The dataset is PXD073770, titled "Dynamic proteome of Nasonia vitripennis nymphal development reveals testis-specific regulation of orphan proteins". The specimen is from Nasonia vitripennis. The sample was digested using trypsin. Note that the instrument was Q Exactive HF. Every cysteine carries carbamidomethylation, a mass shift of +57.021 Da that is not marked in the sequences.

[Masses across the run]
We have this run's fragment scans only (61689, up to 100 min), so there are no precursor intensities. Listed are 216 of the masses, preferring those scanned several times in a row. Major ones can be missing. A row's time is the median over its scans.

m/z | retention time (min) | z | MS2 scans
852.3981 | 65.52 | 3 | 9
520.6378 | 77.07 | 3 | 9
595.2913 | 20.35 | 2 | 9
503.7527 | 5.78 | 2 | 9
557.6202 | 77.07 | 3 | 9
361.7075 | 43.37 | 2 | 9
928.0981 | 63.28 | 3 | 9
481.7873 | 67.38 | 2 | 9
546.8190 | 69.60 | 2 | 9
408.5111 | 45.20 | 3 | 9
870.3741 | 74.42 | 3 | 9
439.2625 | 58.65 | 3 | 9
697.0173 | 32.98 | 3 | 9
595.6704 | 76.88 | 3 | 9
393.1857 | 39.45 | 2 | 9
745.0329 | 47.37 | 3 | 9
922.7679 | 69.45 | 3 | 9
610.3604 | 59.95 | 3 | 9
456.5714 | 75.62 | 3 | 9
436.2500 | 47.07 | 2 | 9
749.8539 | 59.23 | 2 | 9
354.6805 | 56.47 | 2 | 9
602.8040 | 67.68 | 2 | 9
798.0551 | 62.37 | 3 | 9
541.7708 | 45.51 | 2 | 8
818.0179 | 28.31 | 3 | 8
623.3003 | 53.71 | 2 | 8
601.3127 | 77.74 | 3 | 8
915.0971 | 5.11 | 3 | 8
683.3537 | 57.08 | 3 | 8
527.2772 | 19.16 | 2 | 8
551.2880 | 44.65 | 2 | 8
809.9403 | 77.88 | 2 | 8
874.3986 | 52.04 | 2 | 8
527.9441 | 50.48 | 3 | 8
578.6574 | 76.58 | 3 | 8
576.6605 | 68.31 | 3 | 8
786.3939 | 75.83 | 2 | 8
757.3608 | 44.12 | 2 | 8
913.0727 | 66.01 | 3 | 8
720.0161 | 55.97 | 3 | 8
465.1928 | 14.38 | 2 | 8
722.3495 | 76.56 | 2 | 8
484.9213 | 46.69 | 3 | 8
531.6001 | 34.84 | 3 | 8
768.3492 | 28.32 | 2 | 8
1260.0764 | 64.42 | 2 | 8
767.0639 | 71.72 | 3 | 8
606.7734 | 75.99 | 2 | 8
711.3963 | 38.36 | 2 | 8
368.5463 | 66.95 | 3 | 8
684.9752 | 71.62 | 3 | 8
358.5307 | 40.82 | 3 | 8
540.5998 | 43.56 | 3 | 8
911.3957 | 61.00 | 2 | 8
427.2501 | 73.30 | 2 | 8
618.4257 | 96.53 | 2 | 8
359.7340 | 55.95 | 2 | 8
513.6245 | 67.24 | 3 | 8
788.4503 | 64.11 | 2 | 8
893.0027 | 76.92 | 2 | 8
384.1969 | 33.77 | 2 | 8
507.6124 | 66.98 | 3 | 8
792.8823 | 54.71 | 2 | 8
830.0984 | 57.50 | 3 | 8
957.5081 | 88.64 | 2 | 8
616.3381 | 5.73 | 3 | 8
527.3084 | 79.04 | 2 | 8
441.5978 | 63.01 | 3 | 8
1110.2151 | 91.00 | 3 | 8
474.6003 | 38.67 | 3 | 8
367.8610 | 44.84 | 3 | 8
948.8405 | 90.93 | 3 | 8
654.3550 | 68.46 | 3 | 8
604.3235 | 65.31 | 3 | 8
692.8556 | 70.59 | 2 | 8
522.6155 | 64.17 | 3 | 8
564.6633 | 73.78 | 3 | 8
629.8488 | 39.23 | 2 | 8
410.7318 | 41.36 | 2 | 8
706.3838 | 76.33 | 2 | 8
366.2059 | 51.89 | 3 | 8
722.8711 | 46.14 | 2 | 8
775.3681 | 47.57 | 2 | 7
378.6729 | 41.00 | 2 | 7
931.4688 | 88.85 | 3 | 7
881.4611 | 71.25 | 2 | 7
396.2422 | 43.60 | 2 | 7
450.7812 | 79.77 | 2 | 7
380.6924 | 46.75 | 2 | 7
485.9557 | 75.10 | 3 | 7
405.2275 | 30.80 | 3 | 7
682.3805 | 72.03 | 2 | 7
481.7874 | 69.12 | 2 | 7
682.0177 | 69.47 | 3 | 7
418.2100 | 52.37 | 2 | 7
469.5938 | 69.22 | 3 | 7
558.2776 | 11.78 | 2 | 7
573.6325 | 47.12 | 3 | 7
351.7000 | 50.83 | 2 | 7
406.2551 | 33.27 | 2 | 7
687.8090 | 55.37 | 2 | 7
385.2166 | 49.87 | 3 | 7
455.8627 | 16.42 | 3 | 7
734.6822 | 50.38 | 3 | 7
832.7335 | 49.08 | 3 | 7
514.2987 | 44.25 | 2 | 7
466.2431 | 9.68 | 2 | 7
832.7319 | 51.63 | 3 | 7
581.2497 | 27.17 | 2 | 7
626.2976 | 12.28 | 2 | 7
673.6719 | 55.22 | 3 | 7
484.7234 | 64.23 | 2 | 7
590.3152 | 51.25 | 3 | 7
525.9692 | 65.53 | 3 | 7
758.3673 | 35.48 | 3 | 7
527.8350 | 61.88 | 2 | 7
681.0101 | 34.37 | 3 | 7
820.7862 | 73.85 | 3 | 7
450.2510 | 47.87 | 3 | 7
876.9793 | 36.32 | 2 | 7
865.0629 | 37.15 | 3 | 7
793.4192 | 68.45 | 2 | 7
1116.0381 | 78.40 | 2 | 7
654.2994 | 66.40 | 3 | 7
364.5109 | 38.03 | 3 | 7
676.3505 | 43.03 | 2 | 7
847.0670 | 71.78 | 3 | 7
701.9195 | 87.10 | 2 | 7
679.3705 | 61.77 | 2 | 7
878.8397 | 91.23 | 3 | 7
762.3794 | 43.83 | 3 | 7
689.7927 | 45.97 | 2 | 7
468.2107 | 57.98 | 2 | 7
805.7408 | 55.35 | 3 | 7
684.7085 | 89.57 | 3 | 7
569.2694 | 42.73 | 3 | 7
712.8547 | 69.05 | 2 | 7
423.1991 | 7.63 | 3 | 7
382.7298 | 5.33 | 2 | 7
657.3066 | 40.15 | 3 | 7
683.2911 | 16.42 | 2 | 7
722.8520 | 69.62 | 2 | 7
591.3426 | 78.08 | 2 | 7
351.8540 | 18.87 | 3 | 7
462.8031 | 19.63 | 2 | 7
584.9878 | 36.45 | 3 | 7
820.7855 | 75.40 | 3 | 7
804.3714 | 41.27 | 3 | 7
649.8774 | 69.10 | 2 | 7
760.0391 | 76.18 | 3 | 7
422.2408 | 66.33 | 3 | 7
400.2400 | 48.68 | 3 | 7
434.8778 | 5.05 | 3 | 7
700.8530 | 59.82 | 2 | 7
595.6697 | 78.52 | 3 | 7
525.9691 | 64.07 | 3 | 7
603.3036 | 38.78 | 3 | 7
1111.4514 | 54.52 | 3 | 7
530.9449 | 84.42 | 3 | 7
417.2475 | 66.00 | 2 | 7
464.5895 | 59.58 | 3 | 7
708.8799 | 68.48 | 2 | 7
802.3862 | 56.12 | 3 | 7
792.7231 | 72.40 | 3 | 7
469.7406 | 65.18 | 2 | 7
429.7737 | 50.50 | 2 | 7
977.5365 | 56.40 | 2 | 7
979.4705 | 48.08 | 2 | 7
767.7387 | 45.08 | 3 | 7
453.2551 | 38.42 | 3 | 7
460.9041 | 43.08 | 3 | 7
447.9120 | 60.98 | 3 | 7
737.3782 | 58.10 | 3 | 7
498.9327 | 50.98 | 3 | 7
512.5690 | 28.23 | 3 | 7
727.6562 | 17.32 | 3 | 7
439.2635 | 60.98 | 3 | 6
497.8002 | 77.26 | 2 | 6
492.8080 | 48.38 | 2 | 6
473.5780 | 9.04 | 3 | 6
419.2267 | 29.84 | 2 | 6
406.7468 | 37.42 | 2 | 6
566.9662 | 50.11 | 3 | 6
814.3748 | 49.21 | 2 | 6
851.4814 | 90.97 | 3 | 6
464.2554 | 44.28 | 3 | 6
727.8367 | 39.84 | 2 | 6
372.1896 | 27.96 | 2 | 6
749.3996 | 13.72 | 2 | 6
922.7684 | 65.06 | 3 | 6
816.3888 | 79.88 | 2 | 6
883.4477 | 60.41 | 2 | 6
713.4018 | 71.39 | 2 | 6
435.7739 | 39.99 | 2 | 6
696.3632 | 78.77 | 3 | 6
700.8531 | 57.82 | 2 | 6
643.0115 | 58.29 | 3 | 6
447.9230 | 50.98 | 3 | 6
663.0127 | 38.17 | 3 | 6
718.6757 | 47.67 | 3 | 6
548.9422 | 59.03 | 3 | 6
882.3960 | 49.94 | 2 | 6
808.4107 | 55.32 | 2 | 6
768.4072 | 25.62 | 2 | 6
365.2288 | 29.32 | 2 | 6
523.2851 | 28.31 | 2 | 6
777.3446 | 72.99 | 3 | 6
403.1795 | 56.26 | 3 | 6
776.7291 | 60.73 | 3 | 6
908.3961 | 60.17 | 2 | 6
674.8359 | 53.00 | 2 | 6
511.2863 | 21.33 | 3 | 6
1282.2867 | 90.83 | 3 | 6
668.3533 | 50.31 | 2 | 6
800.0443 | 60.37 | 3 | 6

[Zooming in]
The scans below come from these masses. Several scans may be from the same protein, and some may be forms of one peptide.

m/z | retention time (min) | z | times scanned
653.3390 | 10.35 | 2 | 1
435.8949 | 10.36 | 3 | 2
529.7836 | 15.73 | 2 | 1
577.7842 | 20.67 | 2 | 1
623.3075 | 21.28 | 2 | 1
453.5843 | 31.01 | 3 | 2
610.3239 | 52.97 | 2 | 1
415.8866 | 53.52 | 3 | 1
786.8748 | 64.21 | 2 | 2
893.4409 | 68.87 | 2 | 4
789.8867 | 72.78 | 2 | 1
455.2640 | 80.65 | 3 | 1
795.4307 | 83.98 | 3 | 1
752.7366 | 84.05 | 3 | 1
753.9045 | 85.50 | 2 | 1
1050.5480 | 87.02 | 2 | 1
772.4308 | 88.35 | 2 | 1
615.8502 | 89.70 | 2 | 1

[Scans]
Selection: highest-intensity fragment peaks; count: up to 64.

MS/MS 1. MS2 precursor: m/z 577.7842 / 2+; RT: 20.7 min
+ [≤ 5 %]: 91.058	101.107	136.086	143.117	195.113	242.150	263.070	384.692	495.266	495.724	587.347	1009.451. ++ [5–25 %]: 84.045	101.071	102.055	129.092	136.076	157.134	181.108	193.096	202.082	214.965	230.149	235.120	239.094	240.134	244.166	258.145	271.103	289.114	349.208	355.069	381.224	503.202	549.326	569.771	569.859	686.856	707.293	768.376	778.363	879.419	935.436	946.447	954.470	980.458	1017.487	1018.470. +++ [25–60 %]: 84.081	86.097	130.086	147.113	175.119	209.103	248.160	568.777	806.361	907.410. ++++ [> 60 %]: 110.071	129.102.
Call: RGCEFGVTTK
ID confidence: near certain, 99%
Alternatives: none
Ion assignments: 84.045: imm E-H2O, 84.081: imm K-NH3, 101.107: imm K, 102.055: imm E, 129.102: y1-H2O, 130.086: y1-NH3, 147.113: y1, 230.149: y2-H2O, 240.134: internal GVT-H2O, 248.160: y2, 258.145: internal GVT, 349.208: y3, 495.724: b9-H2O^2+, 503.202: b4, 568.777: precursor-H2O^2+, 707.293: b6, 778.363: a7, 806.361: b7, 879.419: a8, 907.410: b8, 980.458: y9-H2O

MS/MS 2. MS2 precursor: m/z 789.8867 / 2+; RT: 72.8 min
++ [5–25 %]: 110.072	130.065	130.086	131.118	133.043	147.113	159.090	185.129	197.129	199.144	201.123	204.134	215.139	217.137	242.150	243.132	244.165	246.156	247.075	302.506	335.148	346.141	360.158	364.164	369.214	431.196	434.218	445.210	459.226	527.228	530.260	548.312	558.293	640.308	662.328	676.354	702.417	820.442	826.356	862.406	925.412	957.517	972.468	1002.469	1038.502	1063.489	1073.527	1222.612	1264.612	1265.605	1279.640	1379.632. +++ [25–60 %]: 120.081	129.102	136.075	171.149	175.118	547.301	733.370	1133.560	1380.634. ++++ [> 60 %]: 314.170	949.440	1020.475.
Call: VVDMLASEADLVCR picked at isotope +1
ID confidence: near certain, 99%
Alternatives: none
Ion assignments: 133.043: imm C(cam), 171.149: a2, 175.118: y1, 185.129: internal LA, 199.144: b2, 247.075: internal DM, 314.170: b3, 335.148: y2, 346.141: internal VDM, 360.158: internal DML, 431.196: internal DMLA, 434.218: y3, 445.210: b4, 459.226: internal VDML, 547.301: y4, 558.293: b5, 662.328: y5, 733.370: y6, 862.406: y7, 949.440: y8, 1002.469: y9-H2O, 1020.475: y9, 1133.560: y10, 1264.612: y11, 1265.605: y11 iso1, 1379.632: y12, 1380.634: y12 iso1

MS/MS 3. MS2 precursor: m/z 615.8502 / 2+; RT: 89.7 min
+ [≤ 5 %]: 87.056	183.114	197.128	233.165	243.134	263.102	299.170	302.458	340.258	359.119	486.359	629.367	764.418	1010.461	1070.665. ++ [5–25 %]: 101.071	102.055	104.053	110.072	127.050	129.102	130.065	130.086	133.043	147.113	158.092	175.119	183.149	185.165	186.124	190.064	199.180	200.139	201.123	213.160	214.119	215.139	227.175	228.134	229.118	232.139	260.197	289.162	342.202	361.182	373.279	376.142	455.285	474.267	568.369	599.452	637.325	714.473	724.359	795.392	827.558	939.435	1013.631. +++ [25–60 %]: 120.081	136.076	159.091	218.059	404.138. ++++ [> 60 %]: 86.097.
Call: CGWLDLILLK
ID confidence: near certain, 99%
Alternatives: none
Ion assignments: 86.097: imm L/I, 129.102: y1-H2O, 130.086: y1-NH3, 133.043: a1, 147.113: y1, 159.091: imm W, 190.064: a2, 199.180: internal LI-CO, 201.123: internal LD-CO, 218.059: b2, 227.175: internal LI, 229.118: internal LD, 260.197: y2, 340.258: internal LIL, 342.202: internal LDL, 373.279: y3, 376.142: a3, 404.138: b3, 455.285: internal LDLI, 486.359: y4, 599.452: y5, 714.473: y6, 827.558: y7, 1013.631: y8, 1070.665: y9

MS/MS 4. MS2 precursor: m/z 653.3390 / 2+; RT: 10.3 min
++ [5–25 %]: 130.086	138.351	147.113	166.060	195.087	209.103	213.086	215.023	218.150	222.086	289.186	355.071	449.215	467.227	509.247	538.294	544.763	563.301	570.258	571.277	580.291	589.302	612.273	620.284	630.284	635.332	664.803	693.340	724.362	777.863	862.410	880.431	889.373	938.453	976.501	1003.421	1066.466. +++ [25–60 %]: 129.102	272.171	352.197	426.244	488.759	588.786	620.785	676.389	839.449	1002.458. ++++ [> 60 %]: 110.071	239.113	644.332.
Call: ETVHYLHHAAK
ID confidence: near certain, 99%
Alternatives: none
Ion assignments: 110.071: imm H, 129.102: y1-H2O, 130.086: y1-NH3, 147.113: y1, 209.103: internal HA, 213.086: b2-H2O, 218.150: y2, 289.186: y3, 426.244: y4, 449.215: b4-H2O, 467.227: b4, 488.759: y8^2+, 509.247: b8^2+, 538.294: y9^2+, 544.763: b9^2+, 563.301: y5, 571.277: b10-H2O^2+, 580.291: b10^2+, 612.273: b5-H2O, 630.284: b5, 644.332: precursor-H2O^2+, 676.389: y6, 839.449: y7, 862.410: b7-H2O, 880.431: b7, 976.501: y8

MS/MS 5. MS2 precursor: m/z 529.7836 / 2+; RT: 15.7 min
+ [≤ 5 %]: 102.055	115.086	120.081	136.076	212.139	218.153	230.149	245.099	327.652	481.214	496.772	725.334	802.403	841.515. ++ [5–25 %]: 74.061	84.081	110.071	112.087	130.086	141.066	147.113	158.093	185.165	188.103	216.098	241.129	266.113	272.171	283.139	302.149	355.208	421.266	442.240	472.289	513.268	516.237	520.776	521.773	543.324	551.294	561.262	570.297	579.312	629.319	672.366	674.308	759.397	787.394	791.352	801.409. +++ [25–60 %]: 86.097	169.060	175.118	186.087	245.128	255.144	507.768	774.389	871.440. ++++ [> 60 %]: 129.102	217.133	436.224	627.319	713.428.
Call: TREEASIPR
ID confidence: near certain, 99%
Alternatives: none
Ion assignments: 74.061: a1, 86.097: imm L/I, 102.055: imm E, 112.087: imm R-NH3, 158.093: y1-NH3, 175.118: y1, 241.129: b2-NH3, 255.144: y2-NH3, 272.171: y2, 472.289: y4, 516.237: b4, 520.776: precursor-H2O^2+, 543.324: y5, 672.366: y6, 674.308: b6, 759.397: a7, 787.394: b7, 801.409: y7

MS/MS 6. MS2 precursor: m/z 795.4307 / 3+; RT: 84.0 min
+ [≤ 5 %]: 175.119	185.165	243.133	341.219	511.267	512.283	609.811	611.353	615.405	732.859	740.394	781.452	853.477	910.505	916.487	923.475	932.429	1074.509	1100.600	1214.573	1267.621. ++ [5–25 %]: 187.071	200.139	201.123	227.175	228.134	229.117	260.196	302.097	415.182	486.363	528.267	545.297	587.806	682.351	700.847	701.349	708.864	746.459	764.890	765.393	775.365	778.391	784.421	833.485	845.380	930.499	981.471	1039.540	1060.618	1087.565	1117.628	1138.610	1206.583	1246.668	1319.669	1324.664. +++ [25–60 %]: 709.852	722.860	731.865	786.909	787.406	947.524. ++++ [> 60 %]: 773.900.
Call: DADLLKQPSAVEGINSMELLLK
ID confidence: near certain, 99%
Alternatives: none
Ion assignments: 187.071: b2, 260.196: y2, 302.097: b3, 415.182: b4, 486.363: y4, 511.267: b10-H2O^2+, 528.267: b5, 615.405: y5, 746.459: y6, 784.421: b7, 833.485: y7, 930.499: y8-NH3, 947.524: y8, 1039.540: b10, 1060.618: y9, 1100.600: y10-NH3, 1117.628: y10, 1138.610: b11, 1246.668: y11, 1324.664: b13

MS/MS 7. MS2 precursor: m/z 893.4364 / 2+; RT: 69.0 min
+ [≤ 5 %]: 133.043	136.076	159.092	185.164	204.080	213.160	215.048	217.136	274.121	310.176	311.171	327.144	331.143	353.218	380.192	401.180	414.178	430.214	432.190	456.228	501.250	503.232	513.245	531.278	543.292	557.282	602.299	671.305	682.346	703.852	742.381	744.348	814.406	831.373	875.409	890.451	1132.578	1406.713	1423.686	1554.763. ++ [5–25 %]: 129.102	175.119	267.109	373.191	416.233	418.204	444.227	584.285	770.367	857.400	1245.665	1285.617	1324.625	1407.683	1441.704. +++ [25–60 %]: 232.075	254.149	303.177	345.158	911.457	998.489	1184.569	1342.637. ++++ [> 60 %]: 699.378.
Call: ACLVGTWSPDPAINQR picked at isotope +1
ID confidence: long shot, 35%
Alternatives: KWEFIFM[Oxidation]QAEAQNK, long shot, 35%
Ion assignments under the best match: 133.043: imm C(cam), 159.092: imm W, 175.119: y1, 204.080: a2, 232.075: b2, 303.177: y2, 327.144: b3-H2O, 345.158: b3, 373.191: internal CLV, 416.233: a4, 430.214: internal CLVG, 432.190: internal GTWS, 444.227: b4, 501.250: b5, 584.285: b6-H2O, 602.299: b6, 770.367: b7-H2O, 857.400: b8-H2O, 875.409: b8, 1324.625: y12-NH3, 1423.686: y13-NH3

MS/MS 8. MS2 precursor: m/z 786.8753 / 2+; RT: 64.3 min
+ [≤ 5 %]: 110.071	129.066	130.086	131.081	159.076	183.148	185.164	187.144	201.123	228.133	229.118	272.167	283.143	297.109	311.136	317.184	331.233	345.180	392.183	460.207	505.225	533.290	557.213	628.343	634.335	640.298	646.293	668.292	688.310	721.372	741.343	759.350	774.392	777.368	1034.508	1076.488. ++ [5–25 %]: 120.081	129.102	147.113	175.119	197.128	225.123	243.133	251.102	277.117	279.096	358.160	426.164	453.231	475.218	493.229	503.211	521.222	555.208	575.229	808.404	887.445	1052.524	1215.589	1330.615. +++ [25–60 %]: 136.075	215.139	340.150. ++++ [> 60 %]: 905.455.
Call: EIDYFPSSTSDLAK
ID confidence: near certain, 99%
Alternatives: none
Ion assignments: 120.081: imm F, 129.102: y1-H2O, 130.086: y1-NH3, 136.075: imm Y, 147.113: y1, 201.123: y2-NH3, 215.139: a2, 225.123: b2-H2O, 229.118: internal ID, 243.133: b2, 251.102: internal DY-CO, 279.096: internal DY, 283.143: internal YF-CO, 311.136: internal YF, 331.233: y3, 340.150: b3-H2O, 358.160: b3, 392.183: internal IDY, 426.164: internal DYF, 453.231: y9^2+, 493.229: a4, 503.211: b4-H2O, 521.222: b4, 533.290: y5, 575.229: internal PSSTSD, 634.335: y6, 640.298: a5, 668.292: b5, 721.372: y7, 808.404: y8, 887.445: y9-H2O, 905.455: y9, 1034.508: y10-H2O, 1052.524: y10, 1215.589: y11, 1330.615: y12

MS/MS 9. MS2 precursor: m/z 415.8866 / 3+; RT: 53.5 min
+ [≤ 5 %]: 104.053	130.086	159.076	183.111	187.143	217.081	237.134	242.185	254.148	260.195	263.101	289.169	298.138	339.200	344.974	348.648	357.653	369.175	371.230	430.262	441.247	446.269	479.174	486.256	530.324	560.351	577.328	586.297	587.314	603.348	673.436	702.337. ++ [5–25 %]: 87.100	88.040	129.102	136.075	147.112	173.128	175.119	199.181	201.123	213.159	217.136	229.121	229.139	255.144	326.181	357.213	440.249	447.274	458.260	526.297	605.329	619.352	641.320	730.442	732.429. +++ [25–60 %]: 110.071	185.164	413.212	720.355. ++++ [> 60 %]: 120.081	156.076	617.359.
Call: KLDTFDLSAVH
ID confidence: near certain, 99%
Alternatives: none
Ion assignments: 88.040: imm D, 110.071: imm H, 120.081: imm F, 156.076: y1, 159.076: internal SA, 173.128: internal LS-CO, 183.111: internal LS-H2O, 201.123: internal LS, 217.081: internal DT, 237.134: y2-H2O, 242.185: b2, 255.144: y2, 263.101: internal FD, 326.181: y3, 339.200: b3-H2O, 357.213: b3, 371.230: internal LSAV, 413.212: y4, 430.262: a4, 440.249: b4-H2O, 458.260: b4, 479.174: internal DTFD, 526.297: y5, 577.328: a5, 587.314: b5-H2O, 605.329: b5, 641.320: y6, 702.337: b6-H2O, 720.355: b6

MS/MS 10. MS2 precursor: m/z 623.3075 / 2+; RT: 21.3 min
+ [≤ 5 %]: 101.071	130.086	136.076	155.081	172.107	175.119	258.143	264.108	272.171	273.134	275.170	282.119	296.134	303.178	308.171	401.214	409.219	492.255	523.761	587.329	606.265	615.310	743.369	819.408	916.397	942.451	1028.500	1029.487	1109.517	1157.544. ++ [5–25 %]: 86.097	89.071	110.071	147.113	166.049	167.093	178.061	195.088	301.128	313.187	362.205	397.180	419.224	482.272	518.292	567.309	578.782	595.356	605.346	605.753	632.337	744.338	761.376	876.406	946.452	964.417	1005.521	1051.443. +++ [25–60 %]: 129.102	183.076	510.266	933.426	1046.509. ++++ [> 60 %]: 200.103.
Call: AQLGDENVGSQK
ID confidence: near certain, 99%
Alternatives: none
Ion assignments: 86.097: imm L/I, 101.071: imm Q, 129.102: y1-H2O, 130.086: y1-NH3, 147.113: y1, 172.107: a2, 183.076: b2-NH3, 200.103: b2, 258.143: y2-NH3, 275.170: y2, 313.187: b3, 362.205: y3, 401.214: y4-H2O, 419.224: y4, 518.292: y5, 523.761: y10^2+, 578.782: y11-H2O^2+, 615.310: y6-NH3, 632.337: y6, 743.369: y7-H2O, 761.376: y7, 876.406: y8, 916.397: y9-NH3, 933.426: y9, 1028.500: y10-H2O, 1029.487: y10-NH3, 1046.509: y10, 1157.544: y11-NH3

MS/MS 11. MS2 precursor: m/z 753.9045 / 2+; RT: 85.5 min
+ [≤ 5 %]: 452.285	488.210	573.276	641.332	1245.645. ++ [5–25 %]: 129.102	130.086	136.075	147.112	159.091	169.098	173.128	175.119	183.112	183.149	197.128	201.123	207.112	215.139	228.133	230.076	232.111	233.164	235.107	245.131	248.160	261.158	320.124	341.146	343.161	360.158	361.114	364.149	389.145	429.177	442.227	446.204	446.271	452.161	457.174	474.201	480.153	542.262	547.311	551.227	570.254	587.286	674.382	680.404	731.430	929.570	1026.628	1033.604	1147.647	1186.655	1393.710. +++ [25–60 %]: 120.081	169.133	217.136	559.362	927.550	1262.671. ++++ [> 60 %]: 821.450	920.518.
Call: IMDNLVFDLSLAR
ID confidence: near certain, 99%
Alternatives: none
Ion assignments: 120.081: imm F, 173.128: internal LS-CO, 175.119: y1, 183.112: internal LS-H2O, 201.123: internal LS, 217.136: a2, 228.133: internal NL, 230.076: internal DN, 245.131: b2, 343.161: internal DNL, 360.158: b3, 361.114: internal MDN, 442.227: internal DNLV, 446.204: a4, 446.271: y4, 457.174: b4-NH3, 474.201: b4, 570.254: b5-NH3, 587.286: b5, 674.382: y6, 821.450: y7, 920.518: y8, 1033.604: y9, 1147.647: y10, 1245.645: y11-NH3, 1262.671: y11, 1393.710: y12

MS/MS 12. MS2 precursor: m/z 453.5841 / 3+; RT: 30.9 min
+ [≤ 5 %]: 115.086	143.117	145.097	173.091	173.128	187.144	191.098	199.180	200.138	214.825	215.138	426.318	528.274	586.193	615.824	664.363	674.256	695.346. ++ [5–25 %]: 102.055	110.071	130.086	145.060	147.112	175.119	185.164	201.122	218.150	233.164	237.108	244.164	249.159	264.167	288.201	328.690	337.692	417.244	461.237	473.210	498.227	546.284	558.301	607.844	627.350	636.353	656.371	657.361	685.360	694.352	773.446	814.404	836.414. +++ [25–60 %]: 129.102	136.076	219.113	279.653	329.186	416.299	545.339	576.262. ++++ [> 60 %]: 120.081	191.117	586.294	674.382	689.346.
Call: SGGRDLVEELRK
ID confidence: near certain, 99%
Alternatives: none
Ion assignments: 102.055: imm E, 129.102: y1-H2O, 130.086: y1-NH3, 145.060: b2, 147.112: y1, 200.138: y3-NH3^2+, 237.108: b5^2+, 264.167: y4-H2O^2+, 328.690: y5-H2O^2+, 337.692: y5^2+, 416.299: y3, 473.210: b5, 528.274: internal EELR, 545.339: y4, 558.301: a6, 586.294: b6, 607.844: y10^2+, 627.350: y11-H2O^2+, 636.353: y11^2+, 656.371: y5-H2O, 657.361: y5-NH3, 674.382: y5, 685.360: b7, 773.446: y6, 814.404: b8
Probably co-isolated: AFLDNEAK (2+, m/z 454.23): 218.150: y2, 219.113: b2, 461.237: y4, 576.262: y5, 689.346: y6, 836.414: y7

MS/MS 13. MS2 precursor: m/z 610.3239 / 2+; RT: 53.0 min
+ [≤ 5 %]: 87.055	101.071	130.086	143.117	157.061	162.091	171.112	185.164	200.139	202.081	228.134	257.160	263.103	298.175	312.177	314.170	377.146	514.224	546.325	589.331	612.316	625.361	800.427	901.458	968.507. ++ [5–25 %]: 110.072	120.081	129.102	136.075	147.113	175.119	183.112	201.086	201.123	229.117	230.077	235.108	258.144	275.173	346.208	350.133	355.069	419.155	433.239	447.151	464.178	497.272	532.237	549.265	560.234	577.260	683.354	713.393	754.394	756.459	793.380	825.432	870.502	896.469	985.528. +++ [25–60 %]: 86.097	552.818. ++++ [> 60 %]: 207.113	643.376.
Call: SFDNLPLSAQK
ID confidence: very likely, 90%
Alternatives: none
Ion assignments: 86.097: imm L/I, 87.055: imm N, 101.071: imm Q, 120.081: imm F, 129.102: y1-H2O, 130.086: y1-NH3, 147.113: y1, 183.112: internal LS-H2O, 200.139: internal NL-CO, 201.123: internal LS, 202.081: internal DN-CO, 207.113: a2, 228.134: internal NL, 230.077: internal DN, 235.108: b2, 257.160: y2-H2O, 258.144: y2-NH3, 263.103: internal FD, 275.173: y2, 298.175: internal PLS, 346.208: y3, 350.133: b3, 377.146: internal FDN, 433.239: y4, 447.151: b4-NH3, 464.178: b4, 497.272: internal PLSAQ, 546.325: y5, 549.265: a5, 560.234: b5-NH3, 577.260: b5, 625.361: y6-H2O, 643.376: y6, 756.459: y7, 870.502: y8, 968.507: y9-NH3, 985.528: y9

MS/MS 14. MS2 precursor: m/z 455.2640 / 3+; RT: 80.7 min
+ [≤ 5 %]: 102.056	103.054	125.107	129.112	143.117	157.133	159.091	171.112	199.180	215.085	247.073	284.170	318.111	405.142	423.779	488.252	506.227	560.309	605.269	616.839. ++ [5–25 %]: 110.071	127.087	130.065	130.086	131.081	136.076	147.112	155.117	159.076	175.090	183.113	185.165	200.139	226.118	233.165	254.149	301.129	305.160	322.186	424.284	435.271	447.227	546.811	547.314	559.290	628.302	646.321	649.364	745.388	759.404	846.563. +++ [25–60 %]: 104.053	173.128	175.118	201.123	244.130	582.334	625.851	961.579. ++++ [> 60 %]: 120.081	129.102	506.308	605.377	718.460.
Call: LSAMDKIVAIFR
ID confidence: near certain, 99%
Alternatives: none
Ion assignments: 104.053: imm M, 120.081: imm F, 129.112: imm R, 131.081: internal SA-CO, 143.117: internal VA-CO, 159.076: internal SA, 171.112: internal VA, 173.128: a2, 175.118: y1, 183.113: b2-H2O, 201.123: b2, 244.130: internal DK, 247.073: internal MD, 254.149: b3-H2O, 305.160: y2-NH3, 318.111: internal AMD, 322.186: y2, 405.142: internal SAMD, 423.779: y7^2+, 435.271: y3, 488.252: internal MDKI, 506.308: y4, 546.811: y9^2+, 547.314: y9^2+ iso1, 582.334: y10^2+, 605.377: y5, 616.839: y11-H2O^2+, 625.851: y11^2+, 628.302: b6-H2O, 646.321: b6, 718.460: y6, 759.404: b7, 846.563: y7, 961.579: y8

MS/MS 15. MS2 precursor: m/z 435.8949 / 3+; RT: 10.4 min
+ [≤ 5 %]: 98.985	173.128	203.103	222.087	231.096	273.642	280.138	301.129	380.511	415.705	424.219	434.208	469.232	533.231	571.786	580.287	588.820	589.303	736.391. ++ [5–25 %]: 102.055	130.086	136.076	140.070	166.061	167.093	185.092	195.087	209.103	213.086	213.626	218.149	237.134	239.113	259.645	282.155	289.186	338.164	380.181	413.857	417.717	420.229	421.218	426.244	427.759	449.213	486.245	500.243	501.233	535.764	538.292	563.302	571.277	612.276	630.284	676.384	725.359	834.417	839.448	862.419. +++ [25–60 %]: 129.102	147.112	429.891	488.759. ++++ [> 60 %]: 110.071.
Same neutral mass as scan 4, in a different charge state and at about the same time. The peaks in common include scan 4's y2, y3, y4, y5, y6, y7, y8^2+ and y9^2+.
Call: ETVHYLHHAAK
ID confidence: near certain, 99%
Alternatives: none
Ion assignments: 102.055: a1, 110.071: imm H, 129.102: y1-H2O, 130.086: y1-NH3, 136.076: imm Y, 147.112: y1, 203.103: a2, 209.103: internal HA, 213.086: b2-H2O, 213.626: y4^2+, 218.149: y2, 231.096: b2, 237.134: internal VH, 273.642: y5-NH3^2+, 280.138: internal HAA, 282.155: y5^2+, 289.186: y3, 301.129: internal HY, 420.229: y7^2+, 426.244: y4, 429.891: precursor-H2O^3+, 449.213: b4-H2O, 488.759: y8^2+, 500.243: b8-H2O^2+, 535.764: b9-H2O^2+, 538.292: y9^2+, 563.302: y5, 571.277: b10-H2O^2+, 580.287: b10^2+, 588.820: y10^2+, 612.276: b5-H2O, 630.284: b5, 676.384: y6, 725.359: b6-H2O, 839.448: y7, 862.419: b7-H2O

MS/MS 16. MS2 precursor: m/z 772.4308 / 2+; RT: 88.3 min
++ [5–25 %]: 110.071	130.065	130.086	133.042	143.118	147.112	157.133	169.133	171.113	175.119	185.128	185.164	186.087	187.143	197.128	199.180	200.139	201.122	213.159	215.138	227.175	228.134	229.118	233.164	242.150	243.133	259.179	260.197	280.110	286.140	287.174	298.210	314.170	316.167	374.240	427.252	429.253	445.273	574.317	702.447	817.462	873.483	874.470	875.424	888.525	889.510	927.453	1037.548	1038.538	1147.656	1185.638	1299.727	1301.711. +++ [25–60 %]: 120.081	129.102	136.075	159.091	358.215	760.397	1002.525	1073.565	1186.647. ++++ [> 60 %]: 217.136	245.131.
Call: MLILAELWEANIK
ID confidence: near certain, 99%
Alternatives: none
Ion assignments: 129.102: y1-H2O, 130.086: y1-NH3, 147.112: y1, 157.133: internal LA-CO, 159.091: imm W, 185.128: internal LA, 186.087: internal AN, 199.180: internal LI-CO, 200.139: internal NI-CO, 215.138: internal EL-CO, 217.136: a2, 227.175: internal LI, 228.134: internal NI, 243.133: internal EL, 245.131: b2, 260.197: y2, 298.210: internal ILA, 314.170: internal LAE, 358.215: b3, 374.240: y3, 427.252: internal ILAE, 445.273: y4, 574.317: y5, 760.397: y6, 873.483: y7, 1002.525: y8, 1073.565: y9, 1186.647: y10, 1299.727: y11

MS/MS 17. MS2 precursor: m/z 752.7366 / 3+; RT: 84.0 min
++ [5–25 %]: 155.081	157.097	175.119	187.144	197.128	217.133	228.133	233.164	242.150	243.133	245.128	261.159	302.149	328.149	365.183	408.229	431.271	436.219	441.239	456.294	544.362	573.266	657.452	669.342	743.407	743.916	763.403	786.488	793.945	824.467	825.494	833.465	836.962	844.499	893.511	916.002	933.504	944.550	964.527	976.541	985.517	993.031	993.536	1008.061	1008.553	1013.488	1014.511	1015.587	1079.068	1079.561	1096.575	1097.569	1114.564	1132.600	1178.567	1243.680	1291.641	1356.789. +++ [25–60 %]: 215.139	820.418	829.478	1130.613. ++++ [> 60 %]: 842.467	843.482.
Call: VGDGPFPTELLDATGEILQKR
ID confidence: near certain, 99%
Alternatives: none
Ion assignments: 157.097: b2, 175.119: y1, 302.149: internal GPF, 328.149: internal PTE, 431.271: y3, 544.362: y4, 573.266: b6, 657.452: y5, 669.342: internal PTELLD, 743.407: y13^2+, 786.488: y6, 793.945: y14^2+, 825.494: y7-H2O, 833.465: y15-H2O^2+, 842.467: y15^2+, 916.002: y16^2+, 944.550: y8, 964.527: y17^2+, 993.031: y18^2+, 993.536: y18^2+ iso1, 1013.488: b10, 1015.587: y9, 1079.068: y20^2+, 1079.561: y20^2+ iso1, 1130.613: y10, 1243.680: y11, 1356.789: y12

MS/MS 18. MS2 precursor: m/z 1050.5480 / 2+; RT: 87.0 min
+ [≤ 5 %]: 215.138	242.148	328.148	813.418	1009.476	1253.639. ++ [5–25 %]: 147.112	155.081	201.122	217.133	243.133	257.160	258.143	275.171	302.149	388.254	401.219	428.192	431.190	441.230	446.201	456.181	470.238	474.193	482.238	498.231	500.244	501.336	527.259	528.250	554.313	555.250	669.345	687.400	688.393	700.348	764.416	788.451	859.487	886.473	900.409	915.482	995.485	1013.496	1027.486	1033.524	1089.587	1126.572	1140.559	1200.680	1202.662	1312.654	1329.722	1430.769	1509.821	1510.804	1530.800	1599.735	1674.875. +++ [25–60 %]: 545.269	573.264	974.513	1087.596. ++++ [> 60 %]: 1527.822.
Against scan 17, the neutral mass is about 156.11 Da lighter. Recurring here: scan 17's b6 and b10. Shifted by that mass: scan 17's y3 to 275.171 (y2 here), y4 to 388.254 (y3 here), y5 to 501.336 (y4 here), y8 to 788.451 (y7 here), y9 to 859.487 (y8 here).
Call: VGDGPFPTELLDATGEILQK
ID confidence: near certain, 99%
Alternatives: none
Ion assignments: 147.112: y1, 155.081: internal GP, 215.138: internal EL-CO, 242.148: internal LQ, 243.133: internal EL, 257.160: y2-H2O, 258.143: y2-NH3, 275.171: y2, 302.149: internal GPF, 328.148: internal PTE, 388.254: y3, 441.230: internal PTEL, 501.336: y4, 545.269: a6, 554.313: internal PTELL, 555.250: b6-H2O, 573.264: b6, 669.345: internal PTELLD, 687.400: y6, 764.416: y14^2+, 788.451: y7, 859.487: y8, 886.473: y16^2+, 900.409: b9, 974.513: y9, 995.485: b10-H2O, 1013.496: b10, 1087.596: y10, 1126.572: b11, 1200.680: y11, 1329.722: y12, 1430.769: y13, 1509.821: y14-H2O, 1510.804: y14-NH3, 1527.822: y14, 1599.735: b16, 1674.875: y15

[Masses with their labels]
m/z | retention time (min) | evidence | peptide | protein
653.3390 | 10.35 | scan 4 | ETVHYLHHAAK | Adenylosuccinate synthetase (A0A7M7G2D9)
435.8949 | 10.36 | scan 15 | ETVHYLHHAAK | Adenylosuccinate synthetase (A0A7M7G2D9)
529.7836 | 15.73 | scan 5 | TREEASIPR | histidine--tRNA ligase (A0A7M7Q843)
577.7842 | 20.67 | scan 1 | RGCEFGVTTK | Adenylosuccinate synthetase (A0A7M7G2D9)
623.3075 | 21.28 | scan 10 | AQLGDENVGSQK | histidine--tRNA ligase (A0A7M7Q843)
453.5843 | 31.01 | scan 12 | SGGRDLVEELRK | histidine--tRNA ligase (A0A7M7Q843)
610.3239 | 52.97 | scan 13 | SFDNLPLSAQK | Adenylosuccinate synthetase (A0A7M7G2D9)
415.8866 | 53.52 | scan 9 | KLDTFDLSAVH | histidine--tRNA ligase (A0A7M7Q843)
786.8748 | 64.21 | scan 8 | EIDYFPSSTSDLAK | Adenylosuccinate synthetase (A0A7M7G2D9)
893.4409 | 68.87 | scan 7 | ACLVGTWSPDPAINQR picked at isotope +1 (only a guess) | Transferrin (A0A7M7QMN1), if the peptide is right
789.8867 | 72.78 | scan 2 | VVDMLASEADLVCR picked at isotope +1 | Adenylosuccinate synthetase (A0A7M7G2D9)
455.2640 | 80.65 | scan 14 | LSAMDKIVAIFR | histidine--tRNA ligase (A0A7M7Q843)
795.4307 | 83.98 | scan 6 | DADLLKQPSAVEGINSMELLLK | histidine--tRNA ligase (A0A7M7Q843)
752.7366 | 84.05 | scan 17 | VGDGPFPTELLDATGEILQKR | Adenylosuccinate synthetase (A0A7M7G2D9)
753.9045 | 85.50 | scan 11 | IMDNLVFDLSLAR | histidine--tRNA ligase (A0A7M7Q843)
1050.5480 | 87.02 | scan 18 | VGDGPFPTELLDATGEILQK | Adenylosuccinate synthetase (A0A7M7G2D9)
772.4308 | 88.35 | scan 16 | MLILAELWEANIK | histidine--tRNA ligase (A0A7M7Q843)
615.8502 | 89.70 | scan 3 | CGWLDLILLK | Adenylosuccinate synthetase (A0A7M7G2D9)

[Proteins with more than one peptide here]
- Scans 1, 2, 3, 4, 8, 13, 15, 17 and 18: 8 peptides of Adenylosuccinate synthetase (100116750, A0A7M7G2D9). These scans cover residues 52-65, 234-244, 304-333, 338-347, 384-397 and 417-427 of its 455 residues.
- Scans 5, 6, 9, 10, 11, 12, 14 and 16: 8 peptides of histidine--tRNA ligase (100121501, A0A7M7Q843). These scans cover residues 153-164, 185-196, 385-418, 425-437, 529-541, 587-595 and 605-615 of its 615 residues.